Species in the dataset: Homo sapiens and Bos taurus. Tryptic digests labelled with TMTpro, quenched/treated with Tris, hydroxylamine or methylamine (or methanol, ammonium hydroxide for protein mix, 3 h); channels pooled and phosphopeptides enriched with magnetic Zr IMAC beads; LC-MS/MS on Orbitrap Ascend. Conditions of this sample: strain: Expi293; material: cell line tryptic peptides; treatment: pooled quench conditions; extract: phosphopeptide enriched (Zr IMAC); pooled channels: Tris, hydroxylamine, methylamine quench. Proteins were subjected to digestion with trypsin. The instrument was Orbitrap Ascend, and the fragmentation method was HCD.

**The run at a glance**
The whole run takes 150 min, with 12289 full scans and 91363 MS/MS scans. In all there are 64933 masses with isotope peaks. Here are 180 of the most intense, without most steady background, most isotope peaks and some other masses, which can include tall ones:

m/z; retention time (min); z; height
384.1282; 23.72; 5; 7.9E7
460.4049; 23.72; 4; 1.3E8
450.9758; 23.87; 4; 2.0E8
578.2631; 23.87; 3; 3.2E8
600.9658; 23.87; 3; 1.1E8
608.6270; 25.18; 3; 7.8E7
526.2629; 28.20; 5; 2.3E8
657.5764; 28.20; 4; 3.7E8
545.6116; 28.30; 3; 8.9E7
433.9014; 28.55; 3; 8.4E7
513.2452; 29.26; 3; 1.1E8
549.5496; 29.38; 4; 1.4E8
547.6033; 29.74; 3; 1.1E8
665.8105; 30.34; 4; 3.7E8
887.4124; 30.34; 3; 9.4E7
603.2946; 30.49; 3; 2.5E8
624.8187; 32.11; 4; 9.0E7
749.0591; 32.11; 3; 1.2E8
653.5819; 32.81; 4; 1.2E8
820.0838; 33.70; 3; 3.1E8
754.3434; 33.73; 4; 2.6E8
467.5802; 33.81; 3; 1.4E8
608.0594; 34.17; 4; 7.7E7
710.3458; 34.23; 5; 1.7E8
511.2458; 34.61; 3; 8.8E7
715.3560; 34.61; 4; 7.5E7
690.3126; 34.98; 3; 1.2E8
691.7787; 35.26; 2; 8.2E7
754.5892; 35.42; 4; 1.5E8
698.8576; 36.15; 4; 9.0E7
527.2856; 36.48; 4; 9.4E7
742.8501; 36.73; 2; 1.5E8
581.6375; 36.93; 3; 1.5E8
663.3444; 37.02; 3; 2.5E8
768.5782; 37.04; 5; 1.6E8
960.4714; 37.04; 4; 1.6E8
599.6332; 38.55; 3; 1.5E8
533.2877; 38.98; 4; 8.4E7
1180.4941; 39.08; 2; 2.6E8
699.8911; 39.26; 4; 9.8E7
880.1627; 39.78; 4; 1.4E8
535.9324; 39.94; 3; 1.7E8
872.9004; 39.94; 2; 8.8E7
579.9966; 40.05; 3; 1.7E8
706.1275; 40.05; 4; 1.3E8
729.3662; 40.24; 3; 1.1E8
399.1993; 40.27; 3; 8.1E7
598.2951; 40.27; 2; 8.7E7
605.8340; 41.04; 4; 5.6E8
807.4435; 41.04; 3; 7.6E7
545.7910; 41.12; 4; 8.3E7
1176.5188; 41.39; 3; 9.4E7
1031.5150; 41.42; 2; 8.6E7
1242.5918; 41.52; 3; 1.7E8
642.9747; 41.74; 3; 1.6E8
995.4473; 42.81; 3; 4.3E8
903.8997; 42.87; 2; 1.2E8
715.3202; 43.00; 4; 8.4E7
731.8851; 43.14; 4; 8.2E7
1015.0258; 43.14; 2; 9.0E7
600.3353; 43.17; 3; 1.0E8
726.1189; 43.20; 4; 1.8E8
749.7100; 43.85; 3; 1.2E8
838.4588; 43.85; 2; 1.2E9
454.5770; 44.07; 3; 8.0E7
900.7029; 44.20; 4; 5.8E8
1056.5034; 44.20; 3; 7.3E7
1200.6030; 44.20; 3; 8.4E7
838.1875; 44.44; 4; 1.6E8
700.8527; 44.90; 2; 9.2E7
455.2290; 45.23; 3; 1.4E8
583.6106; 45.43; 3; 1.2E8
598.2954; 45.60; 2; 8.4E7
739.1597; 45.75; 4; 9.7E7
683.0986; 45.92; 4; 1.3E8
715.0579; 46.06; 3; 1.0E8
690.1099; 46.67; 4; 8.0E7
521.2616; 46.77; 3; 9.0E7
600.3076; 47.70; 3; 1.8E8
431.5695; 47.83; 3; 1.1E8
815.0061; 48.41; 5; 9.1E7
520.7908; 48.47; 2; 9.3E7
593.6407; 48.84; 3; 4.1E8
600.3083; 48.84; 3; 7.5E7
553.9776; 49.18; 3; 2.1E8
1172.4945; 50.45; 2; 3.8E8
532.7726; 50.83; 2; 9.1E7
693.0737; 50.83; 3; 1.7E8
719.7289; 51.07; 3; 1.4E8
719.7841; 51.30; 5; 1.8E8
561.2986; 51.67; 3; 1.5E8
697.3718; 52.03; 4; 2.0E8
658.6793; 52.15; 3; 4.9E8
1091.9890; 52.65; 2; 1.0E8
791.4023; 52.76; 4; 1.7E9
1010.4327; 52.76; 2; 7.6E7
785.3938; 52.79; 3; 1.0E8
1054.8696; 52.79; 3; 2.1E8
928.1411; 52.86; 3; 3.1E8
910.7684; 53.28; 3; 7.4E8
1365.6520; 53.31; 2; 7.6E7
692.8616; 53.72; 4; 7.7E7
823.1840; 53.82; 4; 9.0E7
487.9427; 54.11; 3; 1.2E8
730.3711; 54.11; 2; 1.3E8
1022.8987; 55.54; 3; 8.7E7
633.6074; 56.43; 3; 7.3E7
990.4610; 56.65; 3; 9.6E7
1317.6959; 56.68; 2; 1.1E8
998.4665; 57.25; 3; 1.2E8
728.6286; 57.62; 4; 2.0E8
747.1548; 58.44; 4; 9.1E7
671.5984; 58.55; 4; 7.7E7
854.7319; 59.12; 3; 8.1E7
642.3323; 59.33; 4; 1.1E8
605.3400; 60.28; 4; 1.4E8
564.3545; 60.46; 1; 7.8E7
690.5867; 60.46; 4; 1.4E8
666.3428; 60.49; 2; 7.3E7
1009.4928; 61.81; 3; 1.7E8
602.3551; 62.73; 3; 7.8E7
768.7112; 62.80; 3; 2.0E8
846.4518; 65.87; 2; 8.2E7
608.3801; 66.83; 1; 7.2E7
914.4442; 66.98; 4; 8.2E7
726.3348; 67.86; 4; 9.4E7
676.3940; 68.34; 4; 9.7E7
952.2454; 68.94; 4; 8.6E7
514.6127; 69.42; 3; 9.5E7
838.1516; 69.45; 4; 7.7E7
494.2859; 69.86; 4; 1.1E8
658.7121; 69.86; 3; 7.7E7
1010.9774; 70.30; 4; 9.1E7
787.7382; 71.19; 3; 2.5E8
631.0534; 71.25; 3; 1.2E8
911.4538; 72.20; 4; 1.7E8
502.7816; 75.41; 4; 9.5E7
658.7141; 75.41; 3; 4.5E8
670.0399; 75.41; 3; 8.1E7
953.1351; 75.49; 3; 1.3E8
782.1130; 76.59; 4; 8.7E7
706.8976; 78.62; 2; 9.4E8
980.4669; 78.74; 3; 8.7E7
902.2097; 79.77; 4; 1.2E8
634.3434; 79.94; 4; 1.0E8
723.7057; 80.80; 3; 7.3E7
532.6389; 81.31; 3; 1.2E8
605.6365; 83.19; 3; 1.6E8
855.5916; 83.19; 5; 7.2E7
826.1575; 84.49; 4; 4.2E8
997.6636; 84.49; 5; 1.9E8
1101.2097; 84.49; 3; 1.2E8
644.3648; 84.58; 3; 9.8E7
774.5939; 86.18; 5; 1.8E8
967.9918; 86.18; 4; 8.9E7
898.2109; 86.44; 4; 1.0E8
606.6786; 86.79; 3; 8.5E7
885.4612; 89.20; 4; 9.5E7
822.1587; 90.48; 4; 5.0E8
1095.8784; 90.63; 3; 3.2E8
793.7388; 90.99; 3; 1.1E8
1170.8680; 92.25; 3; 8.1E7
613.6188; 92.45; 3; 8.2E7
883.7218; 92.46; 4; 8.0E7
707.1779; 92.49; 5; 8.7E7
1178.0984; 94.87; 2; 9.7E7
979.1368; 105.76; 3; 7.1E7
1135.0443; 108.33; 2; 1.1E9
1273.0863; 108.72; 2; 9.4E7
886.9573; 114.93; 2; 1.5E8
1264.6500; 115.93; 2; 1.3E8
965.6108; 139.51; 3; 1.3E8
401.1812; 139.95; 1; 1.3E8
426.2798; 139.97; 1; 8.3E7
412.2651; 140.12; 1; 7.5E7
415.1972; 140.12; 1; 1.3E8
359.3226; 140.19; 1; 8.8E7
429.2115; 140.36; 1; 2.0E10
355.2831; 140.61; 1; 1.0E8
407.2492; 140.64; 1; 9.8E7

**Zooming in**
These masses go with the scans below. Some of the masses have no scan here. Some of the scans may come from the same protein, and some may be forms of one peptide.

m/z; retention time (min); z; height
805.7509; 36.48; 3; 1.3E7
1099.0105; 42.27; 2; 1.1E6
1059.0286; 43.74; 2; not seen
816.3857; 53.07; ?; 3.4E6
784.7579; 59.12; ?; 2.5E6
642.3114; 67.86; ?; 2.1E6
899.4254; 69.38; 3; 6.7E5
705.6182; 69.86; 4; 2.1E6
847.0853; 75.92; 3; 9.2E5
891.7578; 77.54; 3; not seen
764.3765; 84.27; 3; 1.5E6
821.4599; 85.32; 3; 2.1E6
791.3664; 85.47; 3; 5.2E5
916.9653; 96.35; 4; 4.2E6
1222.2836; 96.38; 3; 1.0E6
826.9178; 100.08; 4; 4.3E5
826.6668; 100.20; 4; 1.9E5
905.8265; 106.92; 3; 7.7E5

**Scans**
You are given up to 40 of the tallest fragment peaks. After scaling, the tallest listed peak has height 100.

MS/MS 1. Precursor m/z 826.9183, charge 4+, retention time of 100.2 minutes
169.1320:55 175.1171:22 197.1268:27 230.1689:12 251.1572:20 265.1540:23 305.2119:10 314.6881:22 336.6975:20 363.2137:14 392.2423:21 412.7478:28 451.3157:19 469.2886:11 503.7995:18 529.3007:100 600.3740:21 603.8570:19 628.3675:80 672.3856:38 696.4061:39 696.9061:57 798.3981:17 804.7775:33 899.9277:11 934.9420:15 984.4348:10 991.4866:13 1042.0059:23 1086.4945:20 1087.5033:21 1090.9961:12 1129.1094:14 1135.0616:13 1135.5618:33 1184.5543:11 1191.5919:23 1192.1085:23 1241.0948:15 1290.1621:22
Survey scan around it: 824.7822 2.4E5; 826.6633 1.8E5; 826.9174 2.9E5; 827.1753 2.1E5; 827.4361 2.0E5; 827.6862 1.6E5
Peak annotations: {"175.1171": "y1", "672.3856": "y5", "336.6975": "y5++", "1090.9961": "y19++", "392.2423": "b1", "529.3007": "b2", "265.1540": "b2++", "628.3675": "b3", "314.6881": "b3++", "363.2137": "b4++", "412.7478": "b5++", "469.2886": "b6++", "798.3981": "y14-H3PO4++", "934.9420": "y17-H3PO4++", "991.4866": "y18-H3PO4++", "1042.0059": "y19-H3PO4++", "1135.0616": "y21-H3PO4++", "1191.5919": "y22-H3PO4++", "503.7995": "b7-H2O++", "603.8570": "b9-H2O++", "600.3740": "a3", "169.1320": "int VP-CO", "197.1268": "int VP", "305.2119": "cleaved tag", "1135.5618": "y21-H3PO4++ isotope"}
Top hit: (+304.21)-SHVPVLSVTLASDNAQNQGELS(+79.97)PPFRR picked at isotope +1 - high
Protein: KICSTOR complex protein SZT2 (SZT2, Q5T011)

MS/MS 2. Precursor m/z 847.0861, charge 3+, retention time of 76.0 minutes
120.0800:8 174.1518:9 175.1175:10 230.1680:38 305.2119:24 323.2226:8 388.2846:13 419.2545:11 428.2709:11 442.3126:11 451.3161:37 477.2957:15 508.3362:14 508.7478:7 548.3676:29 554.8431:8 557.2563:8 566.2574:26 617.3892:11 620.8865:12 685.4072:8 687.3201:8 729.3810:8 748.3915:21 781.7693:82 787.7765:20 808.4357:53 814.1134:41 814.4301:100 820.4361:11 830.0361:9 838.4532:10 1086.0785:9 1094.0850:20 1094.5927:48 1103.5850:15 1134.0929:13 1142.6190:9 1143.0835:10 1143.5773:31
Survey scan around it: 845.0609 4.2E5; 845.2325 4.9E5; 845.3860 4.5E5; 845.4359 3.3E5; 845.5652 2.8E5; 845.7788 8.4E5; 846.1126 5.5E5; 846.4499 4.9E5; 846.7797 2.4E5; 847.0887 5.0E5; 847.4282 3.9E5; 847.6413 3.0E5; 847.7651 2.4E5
Peak annotations: {"451.3161": "y1", "508.3362": "y2", "428.2709": "y5++", "748.3915": "b4", "814.4301": "precursor-H3PO4+++", "305.2119": "cleaved tag"}
Top hit: (+304.21)-C(+57.02)SPVPGLSSSPSGS(+79.97)PLHGK(+304.21) - very low or (+304.21)-K(+304.21)WAEEFNDET(+79.97)NVRGR - very low or (+304.21)-C(+57.02)SPVPGLSSS(+79.97)PSGSPLHGK(+304.21) - very low or (+304.21)-C(+57.02)SPVPGLS(+79.97)SSPSGSPLHGK(+304.21) - very low
Protein: BCAS3 microtubule associated cell migration factor (BCAS3, Q9H6U6), if the peptide is right

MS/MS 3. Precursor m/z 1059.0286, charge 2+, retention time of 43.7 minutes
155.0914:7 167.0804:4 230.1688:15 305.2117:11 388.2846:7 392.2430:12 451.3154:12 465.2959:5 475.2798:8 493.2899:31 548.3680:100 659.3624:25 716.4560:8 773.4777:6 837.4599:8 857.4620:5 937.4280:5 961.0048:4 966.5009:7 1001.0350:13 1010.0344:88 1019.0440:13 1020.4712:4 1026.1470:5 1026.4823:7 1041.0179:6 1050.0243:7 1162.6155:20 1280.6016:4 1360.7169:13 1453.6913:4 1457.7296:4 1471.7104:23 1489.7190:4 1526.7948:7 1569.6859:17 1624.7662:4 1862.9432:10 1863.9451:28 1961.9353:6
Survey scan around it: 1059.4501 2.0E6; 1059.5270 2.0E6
Peak annotations: {"451.3154": "y1", "548.3680": "y2", "837.4599": "y5", "966.5009": "y6", "1162.6155": "y8", "1360.7169": "y10", "1624.7662": "y12", "392.2430": "b1", "493.2899": "b2", "1280.6016": "b9", "1569.6859": "b12", "1526.7948": "y12-H3PO4", "475.2798": "b2-H2O", "659.3624": "b4-H3PO4", "857.4620": "b6-H3PO4", "937.4280": "b6-H2O", "1471.7104": "b12-H3PO4", "465.2959": "a2", "1010.0344": "precursor-H3PO4++", "1050.0243": "precursor-H2O++", "305.2117": "cleaved tag"}
Top hit: (+304.21)-STPS(+79.97)PTPVESSDPK(+304.21) - very high
Protein: Zinc finger protein 358 (ZNF358, Q9NW07)

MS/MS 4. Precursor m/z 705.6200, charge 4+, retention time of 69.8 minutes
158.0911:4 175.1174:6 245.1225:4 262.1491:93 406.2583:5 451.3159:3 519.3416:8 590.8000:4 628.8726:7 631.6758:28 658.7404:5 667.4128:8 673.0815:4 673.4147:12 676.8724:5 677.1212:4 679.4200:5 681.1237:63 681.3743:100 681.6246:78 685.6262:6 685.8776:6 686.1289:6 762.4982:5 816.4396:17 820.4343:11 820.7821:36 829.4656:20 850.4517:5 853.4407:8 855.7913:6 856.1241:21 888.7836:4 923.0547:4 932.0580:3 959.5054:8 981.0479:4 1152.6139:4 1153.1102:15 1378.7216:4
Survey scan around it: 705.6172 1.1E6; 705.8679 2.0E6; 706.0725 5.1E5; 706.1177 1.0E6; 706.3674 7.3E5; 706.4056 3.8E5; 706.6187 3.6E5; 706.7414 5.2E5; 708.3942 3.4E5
Peak annotations: {"175.1174": "y1", "262.1491": "y2", "959.5054": "y9", "820.4343": "y15++", "631.6758": "y17+++", "406.2583": "b1", "519.3416": "b2", "590.8000": "b8++", "853.4407": "b21+++", "158.0911": "y1-NH3", "245.1225": "y2-NH3", "829.4656": "b6-H3PO4", "981.0479": "b16-H3PO4++", "681.1237": "precursor-H3PO4++++", "681.3743": "precursor-H3PO4++++ isotope", "681.6246": "precursor-H3PO4++++ 2nd isotope"}
Top hit: (+304.21)-TLPSGS(+79.97)PRPGQLERPTSLALDSR - moderate or (+304.21)-TLPS(+79.97)GSPRPGQLERPTSLALDSR - very low
The fragments leave the site open.
Protein: Unconventional myosin-IXb (MYO9B, Q13459)

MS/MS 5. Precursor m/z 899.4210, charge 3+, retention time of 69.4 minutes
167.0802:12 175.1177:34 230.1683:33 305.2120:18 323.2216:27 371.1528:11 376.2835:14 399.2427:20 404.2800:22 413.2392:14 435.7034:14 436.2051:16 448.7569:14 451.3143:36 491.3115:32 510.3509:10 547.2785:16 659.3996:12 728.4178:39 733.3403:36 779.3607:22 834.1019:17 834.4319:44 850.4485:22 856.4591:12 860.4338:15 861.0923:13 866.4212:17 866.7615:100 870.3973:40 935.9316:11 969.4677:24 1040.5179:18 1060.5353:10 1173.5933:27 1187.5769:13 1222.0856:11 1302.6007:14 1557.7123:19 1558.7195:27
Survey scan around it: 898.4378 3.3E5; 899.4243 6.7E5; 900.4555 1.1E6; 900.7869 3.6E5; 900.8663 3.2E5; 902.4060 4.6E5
Peak annotations: {"175.1177": "y1", "547.2785": "y5", "733.3403": "y7", "870.3973": "y8", "435.7034": "y8++", "969.4677": "y9", "1187.5769": "y11", "1302.6007": "y12", "1557.7123": "y15", "779.3607": "y15++", "404.2800": "b1", "491.3115": "b2", "659.3996": "b4", "728.4178": "b5-H3PO4", "376.2835": "a1", "866.4212": "precursor-H3PO4+++", "371.1528": "int PSAD", "305.2120": "cleaved tag", "436.2051": "y8++ isotope", "866.7615": "precursor-H3PO4+++ isotope", "1558.7195": "y15 isotope"}
Top hit: (+304.21)-VSPAS(+79.97)PAGSPSADFAVHGESLGDR picked at isotope +1 - high
Protein: Endosome-associated-trafficking regulator 1 (ENTR1, Q96C92)

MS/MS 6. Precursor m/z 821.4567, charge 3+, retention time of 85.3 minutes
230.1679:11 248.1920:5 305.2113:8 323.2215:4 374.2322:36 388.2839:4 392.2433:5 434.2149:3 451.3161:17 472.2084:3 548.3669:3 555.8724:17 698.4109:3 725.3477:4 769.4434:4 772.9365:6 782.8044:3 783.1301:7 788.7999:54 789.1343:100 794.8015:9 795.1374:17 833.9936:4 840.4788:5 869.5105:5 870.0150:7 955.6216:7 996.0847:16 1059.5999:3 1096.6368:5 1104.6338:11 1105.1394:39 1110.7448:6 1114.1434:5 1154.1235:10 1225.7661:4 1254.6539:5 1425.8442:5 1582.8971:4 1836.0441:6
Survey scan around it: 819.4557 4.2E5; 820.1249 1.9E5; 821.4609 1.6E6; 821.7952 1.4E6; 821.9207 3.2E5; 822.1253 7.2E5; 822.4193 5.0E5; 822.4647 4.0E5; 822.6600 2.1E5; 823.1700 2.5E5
Peak annotations: {"451.3161": "y1", "1110.7448": "y5", "555.8724": "y5++", "1225.7661": "y6", "1425.8442": "y8", "833.9936": "y11++", "869.5105": "y12++", "996.0847": "y15++", "472.2084": "b1", "725.3477": "b4", "698.4109": "b5-H3PO4", "769.4434": "b6-H3PO4", "840.4788": "b7-H3PO4", "1254.6539": "b11-H3PO4", "788.7999": "precursor-H3PO4+++", "305.2113": "cleaved tag", "789.1343": "precursor-H3PO4+++ isotope", "870.0150": "y12++ isotope"}
Top hit: (+304.21)-S(+79.97)PGVAAAVAEDGGLK(+304.21)K(+304.21) - very high
Protein: DCN1-like protein 5 (DCUN1D5, Q9BTE7)

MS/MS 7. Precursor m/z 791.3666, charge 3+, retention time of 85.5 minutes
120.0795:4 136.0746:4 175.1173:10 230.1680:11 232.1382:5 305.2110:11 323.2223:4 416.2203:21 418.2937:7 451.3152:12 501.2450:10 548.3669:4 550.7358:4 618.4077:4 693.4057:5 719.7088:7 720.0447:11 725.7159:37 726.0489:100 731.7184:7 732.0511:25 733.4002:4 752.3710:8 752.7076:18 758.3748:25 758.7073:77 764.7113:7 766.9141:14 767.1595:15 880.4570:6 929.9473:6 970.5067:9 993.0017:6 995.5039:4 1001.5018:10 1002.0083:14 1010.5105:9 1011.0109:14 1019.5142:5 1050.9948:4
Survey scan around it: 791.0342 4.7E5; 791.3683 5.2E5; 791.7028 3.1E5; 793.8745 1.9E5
Peak annotations: {"175.1173": "y1", "232.1382": "y2", "416.2203": "y4", "418.2937": "b1", "618.4077": "b3", "501.2450": "y9-H3PO4++", "758.3748": "precursor-H3PO4+++", "305.2110": "cleaved tag", "758.7073": "precursor-H3PO4+++ isotope"}
Top hit: (+304.21)-LLSS(+79.97)SLTADC(+57.02)SLRS(+79.97)PSGR picked at isotope +1 - very low or (+304.21)-LLSSS(+79.97)LTADC(+57.02)SLRS(+79.97)PSGR picked at isotope +1 - very low or (+304.21)-LLSSSLT(+79.97)ADC(+57.02)SLRS(+79.97)PSGR picked at isotope +1 - very low
The fragments leave the site open.
Protein: N-alpha-acetyltransferase 30 (NAA30, Q147X3), if the peptide is right

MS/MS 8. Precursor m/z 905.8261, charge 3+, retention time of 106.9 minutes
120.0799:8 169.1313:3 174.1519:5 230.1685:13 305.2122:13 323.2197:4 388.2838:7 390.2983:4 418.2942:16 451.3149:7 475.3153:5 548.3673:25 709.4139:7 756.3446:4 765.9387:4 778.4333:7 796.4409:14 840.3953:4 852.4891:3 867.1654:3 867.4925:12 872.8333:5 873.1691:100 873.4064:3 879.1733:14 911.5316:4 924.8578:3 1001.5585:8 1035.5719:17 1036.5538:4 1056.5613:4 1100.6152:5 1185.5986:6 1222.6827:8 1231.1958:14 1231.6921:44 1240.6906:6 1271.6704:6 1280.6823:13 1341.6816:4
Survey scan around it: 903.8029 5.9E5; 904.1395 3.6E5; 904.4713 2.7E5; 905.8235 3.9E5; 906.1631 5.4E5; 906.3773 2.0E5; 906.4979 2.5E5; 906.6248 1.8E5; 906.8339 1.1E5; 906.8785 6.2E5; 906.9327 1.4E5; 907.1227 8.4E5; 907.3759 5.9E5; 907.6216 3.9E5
Peak annotations: {"451.3149": "y1", "548.3673": "y2", "765.9387": "y8++", "418.2942": "b1", "475.3153": "b2", "709.4139": "b4", "796.4409": "b5", "1056.5613": "b7", "1185.5986": "b8", "1341.6816": "b10", "911.5316": "y11-H3PO4++", "1100.6152": "y15-H3PO4++", "778.4333": "b5-H2O", "1035.5719": "b14-H3PO4++", "390.2983": "a1", "873.1691": "precursor-H3PO4+++", "120.0799": "imm(F)", "305.2122": "cleaved tag"}
Top hit: (+304.21)-LGFSSPYEGVLNK(+304.21)S(+79.97)PK(+304.21) - very high
Protein: Unconventional myosin-IXb (MYO9B, Q13459)

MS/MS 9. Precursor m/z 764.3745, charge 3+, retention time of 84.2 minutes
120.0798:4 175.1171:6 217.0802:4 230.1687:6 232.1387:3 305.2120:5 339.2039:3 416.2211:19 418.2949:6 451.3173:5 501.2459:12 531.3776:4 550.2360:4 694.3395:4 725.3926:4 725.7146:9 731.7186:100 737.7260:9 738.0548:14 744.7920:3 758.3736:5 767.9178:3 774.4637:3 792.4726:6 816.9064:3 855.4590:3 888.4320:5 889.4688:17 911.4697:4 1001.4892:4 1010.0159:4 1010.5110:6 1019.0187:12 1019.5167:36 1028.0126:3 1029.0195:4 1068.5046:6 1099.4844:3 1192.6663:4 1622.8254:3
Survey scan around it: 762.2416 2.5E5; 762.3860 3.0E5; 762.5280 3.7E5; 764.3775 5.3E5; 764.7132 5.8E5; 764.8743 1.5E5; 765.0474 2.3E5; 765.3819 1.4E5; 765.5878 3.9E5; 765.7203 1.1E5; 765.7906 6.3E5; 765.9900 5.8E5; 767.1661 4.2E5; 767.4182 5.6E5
Peak annotations: {"175.1171": "y1", "232.1387": "y2", "416.2211": "y4", "550.2360": "y9++", "418.2949": "b1", "531.3776": "b2", "792.4726": "b5", "1192.6663": "b9", "1001.4892": "y9-H3PO4", "501.2459": "y9-H3PO4++", "888.4320": "y17-H3PO4++", "774.4637": "b5-H2O", "889.4688": "b14-H3PO4++", "1010.0159": "b17-H3PO4++", "731.7186": "precursor-H3PO4+++", "758.3736": "precursor-H2O+++", "305.2120": "cleaved tag", "1010.5110": "b17-H3PO4++ isotope"}
Top hit: (+304.21)-LLSSSLTADC(+57.02)SLRS(+79.97)PSGR - high or (+304.21)-LLSSSLTADC(+57.02)S(+79.97)LRSPSGR - very low
The fragments leave the site open.
Protein: N-alpha-acetyltransferase 30 (NAA30, Q147X3)

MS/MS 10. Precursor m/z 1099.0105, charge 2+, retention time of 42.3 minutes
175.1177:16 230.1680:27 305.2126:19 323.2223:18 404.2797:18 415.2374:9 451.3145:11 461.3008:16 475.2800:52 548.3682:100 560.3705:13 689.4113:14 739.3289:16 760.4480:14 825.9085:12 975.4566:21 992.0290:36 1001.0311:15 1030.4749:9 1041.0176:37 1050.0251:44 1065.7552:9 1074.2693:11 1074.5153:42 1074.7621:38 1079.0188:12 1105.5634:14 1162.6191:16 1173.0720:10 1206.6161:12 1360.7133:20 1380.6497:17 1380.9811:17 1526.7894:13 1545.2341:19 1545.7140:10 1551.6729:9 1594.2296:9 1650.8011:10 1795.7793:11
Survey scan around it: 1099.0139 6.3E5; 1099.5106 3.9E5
Peak annotations: {"451.3145": "y1", "548.3682": "y2", "1162.6191": "y8", "1360.7133": "y10", "1526.7894": "y12-H3PO4", "475.2800": "b2-H3PO4", "739.3289": "b4-H3PO4", "1551.6729": "b12-H3PO4", "1050.0251": "precursor-H3PO4++", "305.2126": "cleaved tag"}
Top hit: (+304.21)-ST(+79.97)PS(+79.97)PTPVESSDPK(+304.21) - low or (+304.21)-S(+79.97)TPS(+79.97)PTPVESSDPK(+304.21) - low
The fragments leave the site open.
Protein: Zinc finger protein 358 (ZNF358, Q9NW07)

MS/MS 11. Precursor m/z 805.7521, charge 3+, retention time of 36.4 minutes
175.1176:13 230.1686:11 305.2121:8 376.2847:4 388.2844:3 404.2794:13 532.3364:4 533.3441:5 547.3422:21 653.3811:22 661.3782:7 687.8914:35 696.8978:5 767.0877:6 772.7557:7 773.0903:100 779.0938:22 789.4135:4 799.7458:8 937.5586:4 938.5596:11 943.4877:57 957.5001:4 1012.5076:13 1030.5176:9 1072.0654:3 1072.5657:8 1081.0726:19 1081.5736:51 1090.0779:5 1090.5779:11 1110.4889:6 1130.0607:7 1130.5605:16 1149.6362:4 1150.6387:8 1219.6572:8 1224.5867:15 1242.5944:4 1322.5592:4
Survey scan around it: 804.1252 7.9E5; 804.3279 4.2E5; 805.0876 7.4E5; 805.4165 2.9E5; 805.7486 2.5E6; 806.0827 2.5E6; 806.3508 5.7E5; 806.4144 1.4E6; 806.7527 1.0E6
Peak annotations: {"175.1176": "y1", "789.4135": "y7", "943.4877": "y9", "1110.4889": "y10", "1322.5592": "y12", "404.2794": "b1", "532.3364": "b2", "661.3782": "b3", "547.3422": "b4++", "653.3811": "b6++", "1012.5076": "y10-H3PO4", "1224.5867": "y12-H3PO4", "957.5001": "y15-H3PO4++", "687.8914": "b7-H3PO4++", "376.2847": "a1", "773.0903": "precursor-H3PO4+++", "799.7458": "precursor-H2O+++", "305.2121": "cleaved tag"}
Top hit: (+304.21)-VQEK(+304.21)PDS(+79.97)PGGSTQIQR - very high
Protein: Unconventional myosin-IXb (MYO9B, Q13459)

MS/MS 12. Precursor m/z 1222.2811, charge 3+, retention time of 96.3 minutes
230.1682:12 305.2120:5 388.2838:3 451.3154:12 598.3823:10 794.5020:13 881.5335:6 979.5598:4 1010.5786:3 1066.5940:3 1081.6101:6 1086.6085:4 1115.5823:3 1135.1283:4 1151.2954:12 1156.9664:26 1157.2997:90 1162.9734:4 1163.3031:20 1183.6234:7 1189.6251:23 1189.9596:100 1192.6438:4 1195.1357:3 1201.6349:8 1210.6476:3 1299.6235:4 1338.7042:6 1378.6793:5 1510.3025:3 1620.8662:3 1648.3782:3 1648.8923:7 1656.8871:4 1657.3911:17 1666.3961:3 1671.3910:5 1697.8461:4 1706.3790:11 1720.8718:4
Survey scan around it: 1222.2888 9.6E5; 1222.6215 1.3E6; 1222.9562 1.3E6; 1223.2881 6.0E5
Peak annotations: {"451.3154": "y1", "598.3823": "y2", "794.5020": "y4", "881.5335": "y5", "1010.5786": "y6", "1081.6101": "y7", "1210.6476": "y8", "1338.7042": "y9", "1183.6234": "y15++", "1299.6235": "b9", "1192.6438": "y8-H2O", "1086.6085": "b8-H3PO4", "1201.6349": "b9-H3PO4", "1189.6251": "precursor-H3PO4+++", "305.2120": "cleaved tag"}
Top hit: (+304.21)-EGALS(+79.97)RVSDES(+79.97)LSK(+304.21)VQEAESPVFK(+304.21) - very low or (+304.21)-EGALS(+79.97)RVSDESLS(+79.97)K(+304.21)VQEAESPVFK(+304.21) - very low or (+304.21)-EGALSRVS(+79.97)DES(+79.97)LSK(+304.21)VQEAESPVFK(+304.21) - very low or (+304.21)-EGALSRVS(+79.97)DESLS(+79.97)K(+304.21)VQEAESPVFK(+304.21) - very low
The fragments leave the site open.
Protein: Sodium-dependent phosphate transporter 2 (SLC20A2, Q08357)

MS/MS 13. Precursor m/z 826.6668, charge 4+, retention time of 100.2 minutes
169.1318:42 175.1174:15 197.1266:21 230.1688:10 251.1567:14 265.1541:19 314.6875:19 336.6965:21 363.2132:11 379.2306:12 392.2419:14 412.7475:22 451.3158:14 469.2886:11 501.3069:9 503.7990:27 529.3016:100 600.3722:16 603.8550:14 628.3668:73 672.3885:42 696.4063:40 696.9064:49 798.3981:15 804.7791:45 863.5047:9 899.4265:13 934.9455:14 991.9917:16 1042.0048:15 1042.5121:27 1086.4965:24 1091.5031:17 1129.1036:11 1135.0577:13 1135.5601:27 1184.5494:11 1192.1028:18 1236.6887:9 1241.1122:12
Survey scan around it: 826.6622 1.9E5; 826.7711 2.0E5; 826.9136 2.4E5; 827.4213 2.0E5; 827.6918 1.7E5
Peak annotations: {"175.1174": "y1", "672.3885": "y5", "336.6965": "y5++", "392.2419": "b1", "529.3016": "b2", "265.1541": "b2++", "628.3668": "b3", "314.6875": "b3++", "363.2132": "b4++", "412.7475": "b5++", "469.2886": "b6++", "798.3981": "y14-H3PO4++", "899.4265": "y16-H3PO4++", "934.9455": "y17-H3PO4++", "1042.0048": "y19-H3PO4++", "1135.0577": "y21-H3PO4++", "503.7990": "b7-H2O++", "603.8550": "b9-H2O++", "501.3069": "a2", "600.3722": "a3", "169.1318": "int VP-CO", "197.1266": "int VP", "1042.5121": "y19-H3PO4++ isotope", "1135.5601": "y21-H3PO4++ isotope"}
Top hit: (+304.21)-SHVPVLSVTLASDNAQNQGELS(+79.97)PPFRR - high
Protein: KICSTOR complex protein SZT2 (SZT2, Q5T011)

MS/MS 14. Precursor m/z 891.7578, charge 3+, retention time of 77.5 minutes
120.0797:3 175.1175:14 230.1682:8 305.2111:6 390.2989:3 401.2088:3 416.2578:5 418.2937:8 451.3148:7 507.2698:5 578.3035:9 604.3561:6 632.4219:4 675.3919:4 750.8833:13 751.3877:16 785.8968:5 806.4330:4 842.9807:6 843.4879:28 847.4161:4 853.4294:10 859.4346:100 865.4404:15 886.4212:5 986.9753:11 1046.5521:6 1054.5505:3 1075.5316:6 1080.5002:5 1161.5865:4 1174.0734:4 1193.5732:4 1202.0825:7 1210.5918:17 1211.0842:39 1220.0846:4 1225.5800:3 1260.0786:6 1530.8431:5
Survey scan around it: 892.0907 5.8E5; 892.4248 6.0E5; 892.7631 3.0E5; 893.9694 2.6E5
Peak annotations: {"175.1175": "y1", "416.2578": "y3", "847.4161": "y8", "750.8833": "y14++", "418.2937": "b1", "604.3561": "b3", "675.3919": "b4", "806.4330": "b5", "1075.5316": "b8-H3PO4", "390.2989": "a1", "305.2111": "cleaved tag", "751.3877": "y14++ isotope"}
Top hit: (+304.21)-LADAMAES(+79.97)PSRDVVGSGTELQR - high
Protein: BCAS3 microtubule associated cell migration factor (BCAS3, Q9H6U6)

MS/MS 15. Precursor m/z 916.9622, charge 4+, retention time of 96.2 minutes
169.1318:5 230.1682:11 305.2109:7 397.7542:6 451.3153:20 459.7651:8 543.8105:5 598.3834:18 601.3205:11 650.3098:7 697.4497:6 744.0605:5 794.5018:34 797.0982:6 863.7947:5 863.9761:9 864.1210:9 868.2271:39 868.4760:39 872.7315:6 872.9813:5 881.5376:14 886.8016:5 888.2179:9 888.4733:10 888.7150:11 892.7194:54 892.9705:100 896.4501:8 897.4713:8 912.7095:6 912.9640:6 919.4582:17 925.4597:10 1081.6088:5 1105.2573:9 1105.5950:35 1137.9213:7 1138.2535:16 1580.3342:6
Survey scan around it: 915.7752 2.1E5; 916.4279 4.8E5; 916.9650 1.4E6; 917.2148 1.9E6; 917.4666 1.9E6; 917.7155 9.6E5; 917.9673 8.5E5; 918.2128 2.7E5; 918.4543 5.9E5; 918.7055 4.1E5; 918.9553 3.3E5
Peak annotations: {"451.3153": "y1", "598.3834": "y2", "697.4497": "y3", "794.5018": "y4", "397.7542": "y4++", "881.5376": "y5", "1081.6088": "y7", "459.7651": "b6++", "650.3098": "b9++", "543.8105": "b8-H3PO4++", "601.3205": "b9-H3PO4++", "912.7095": "precursor-NH3++++", "305.2109": "cleaved tag", "912.9640": "precursor-NH3++++ isotope"}
Top hit: (+304.21)-EGALSRVS(+79.97)DES(+79.97)LSK(+304.21)VQEAESPVFK(+304.21) - very low or (+304.21)-EGALSRVS(+79.97)DESLS(+79.97)K(+304.21)VQEAESPVFK(+304.21) - very low or (+304.21)-EGALS(+79.97)RVSDES(+79.97)LSK(+304.21)VQEAESPVFK(+304.21) - very low or (+304.21)-EGALS(+79.97)RVSDESLS(+79.97)K(+304.21)VQEAESPVFK(+304.21) - very low
The fragments leave the site open.
Protein: Sodium-dependent phosphate transporter 2 (SLC20A2, Q08357)

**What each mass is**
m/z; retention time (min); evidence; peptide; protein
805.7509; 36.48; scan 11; (+304.21)-VQEK(+304.21)PDS(+79.97)PGGSTQIQR; MYO9B
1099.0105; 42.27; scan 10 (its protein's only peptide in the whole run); (+304.21)-ST(+79.97)PS(+79.97)PTPVESSDPK(+304.21) (site uncertain); ZNF358 (rests on one peptide)
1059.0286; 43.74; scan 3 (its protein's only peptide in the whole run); (+304.21)-STPS(+79.97)PTPVESSDPK(+304.21); ZNF358 (rests on one peptide)
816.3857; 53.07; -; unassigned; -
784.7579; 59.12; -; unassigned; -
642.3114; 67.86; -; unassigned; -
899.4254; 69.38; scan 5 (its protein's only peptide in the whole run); (+304.21)-VSPAS(+79.97)PAGSPSADFAVHGESLGDR picked at isotope +1; ENTR1 (rests on one peptide)
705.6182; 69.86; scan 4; (+304.21)-TLPSGS(+79.97)PRPGQLERPTSLALDSR (site uncertain); MYO9B
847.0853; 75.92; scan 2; (+304.21)-C(+57.02)SPVPGLSSSPSGS(+79.97)PLHGK(+304.21) (only a guess); BCAS3, if the peptide is right
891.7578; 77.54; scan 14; (+304.21)-LADAMAES(+79.97)PSRDVVGSGTELQR; BCAS3
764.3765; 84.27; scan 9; (+304.21)-LLSSSLTADC(+57.02)SLRS(+79.97)PSGR (site uncertain); NAA30
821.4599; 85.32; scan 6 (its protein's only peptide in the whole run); (+304.21)-S(+79.97)PGVAAAVAEDGGLK(+304.21)K(+304.21); DCUN1D5 (rests on one peptide)
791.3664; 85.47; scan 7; (+304.21)-LLSS(+79.97)SLTADC(+57.02)SLRS(+79.97)PSGR picked at isotope +1 (only a guess); NAA30, if the peptide is right
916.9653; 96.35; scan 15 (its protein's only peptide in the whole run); (+304.21)-EGALSRVS(+79.97)DES(+79.97)LSK(+304.21)VQEAESPVFK(+304.21) (site uncertain); SLC20A2 (rests on one peptide)
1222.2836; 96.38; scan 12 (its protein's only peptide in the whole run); (+304.21)-EGALS(+79.97)RVSDES(+79.97)LSK(+304.21)VQEAESPVFK(+304.21) (site uncertain); SLC20A2 (rests on one peptide)
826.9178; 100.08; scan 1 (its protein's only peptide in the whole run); (+304.21)-SHVPVLSVTLASDNAQNQGELS(+79.97)PPFRR picked at isotope +1; SZT2 (rests on one peptide)
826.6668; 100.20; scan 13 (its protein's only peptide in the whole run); (+304.21)-SHVPVLSVTLASDNAQNQGELS(+79.97)PPFRR; SZT2 (rests on one peptide)
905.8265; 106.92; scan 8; (+304.21)-LGFSSPYEGVLNK(+304.21)S(+79.97)PK(+304.21); MYO9B

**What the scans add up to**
- Scans 4, 8 and 11: 3 peptides of Unconventional myosin-IXb (MYO9B, Q13459). These scans cover residues 1237-1259, 1284-1299 and 1922-1937 of its 2157 residues.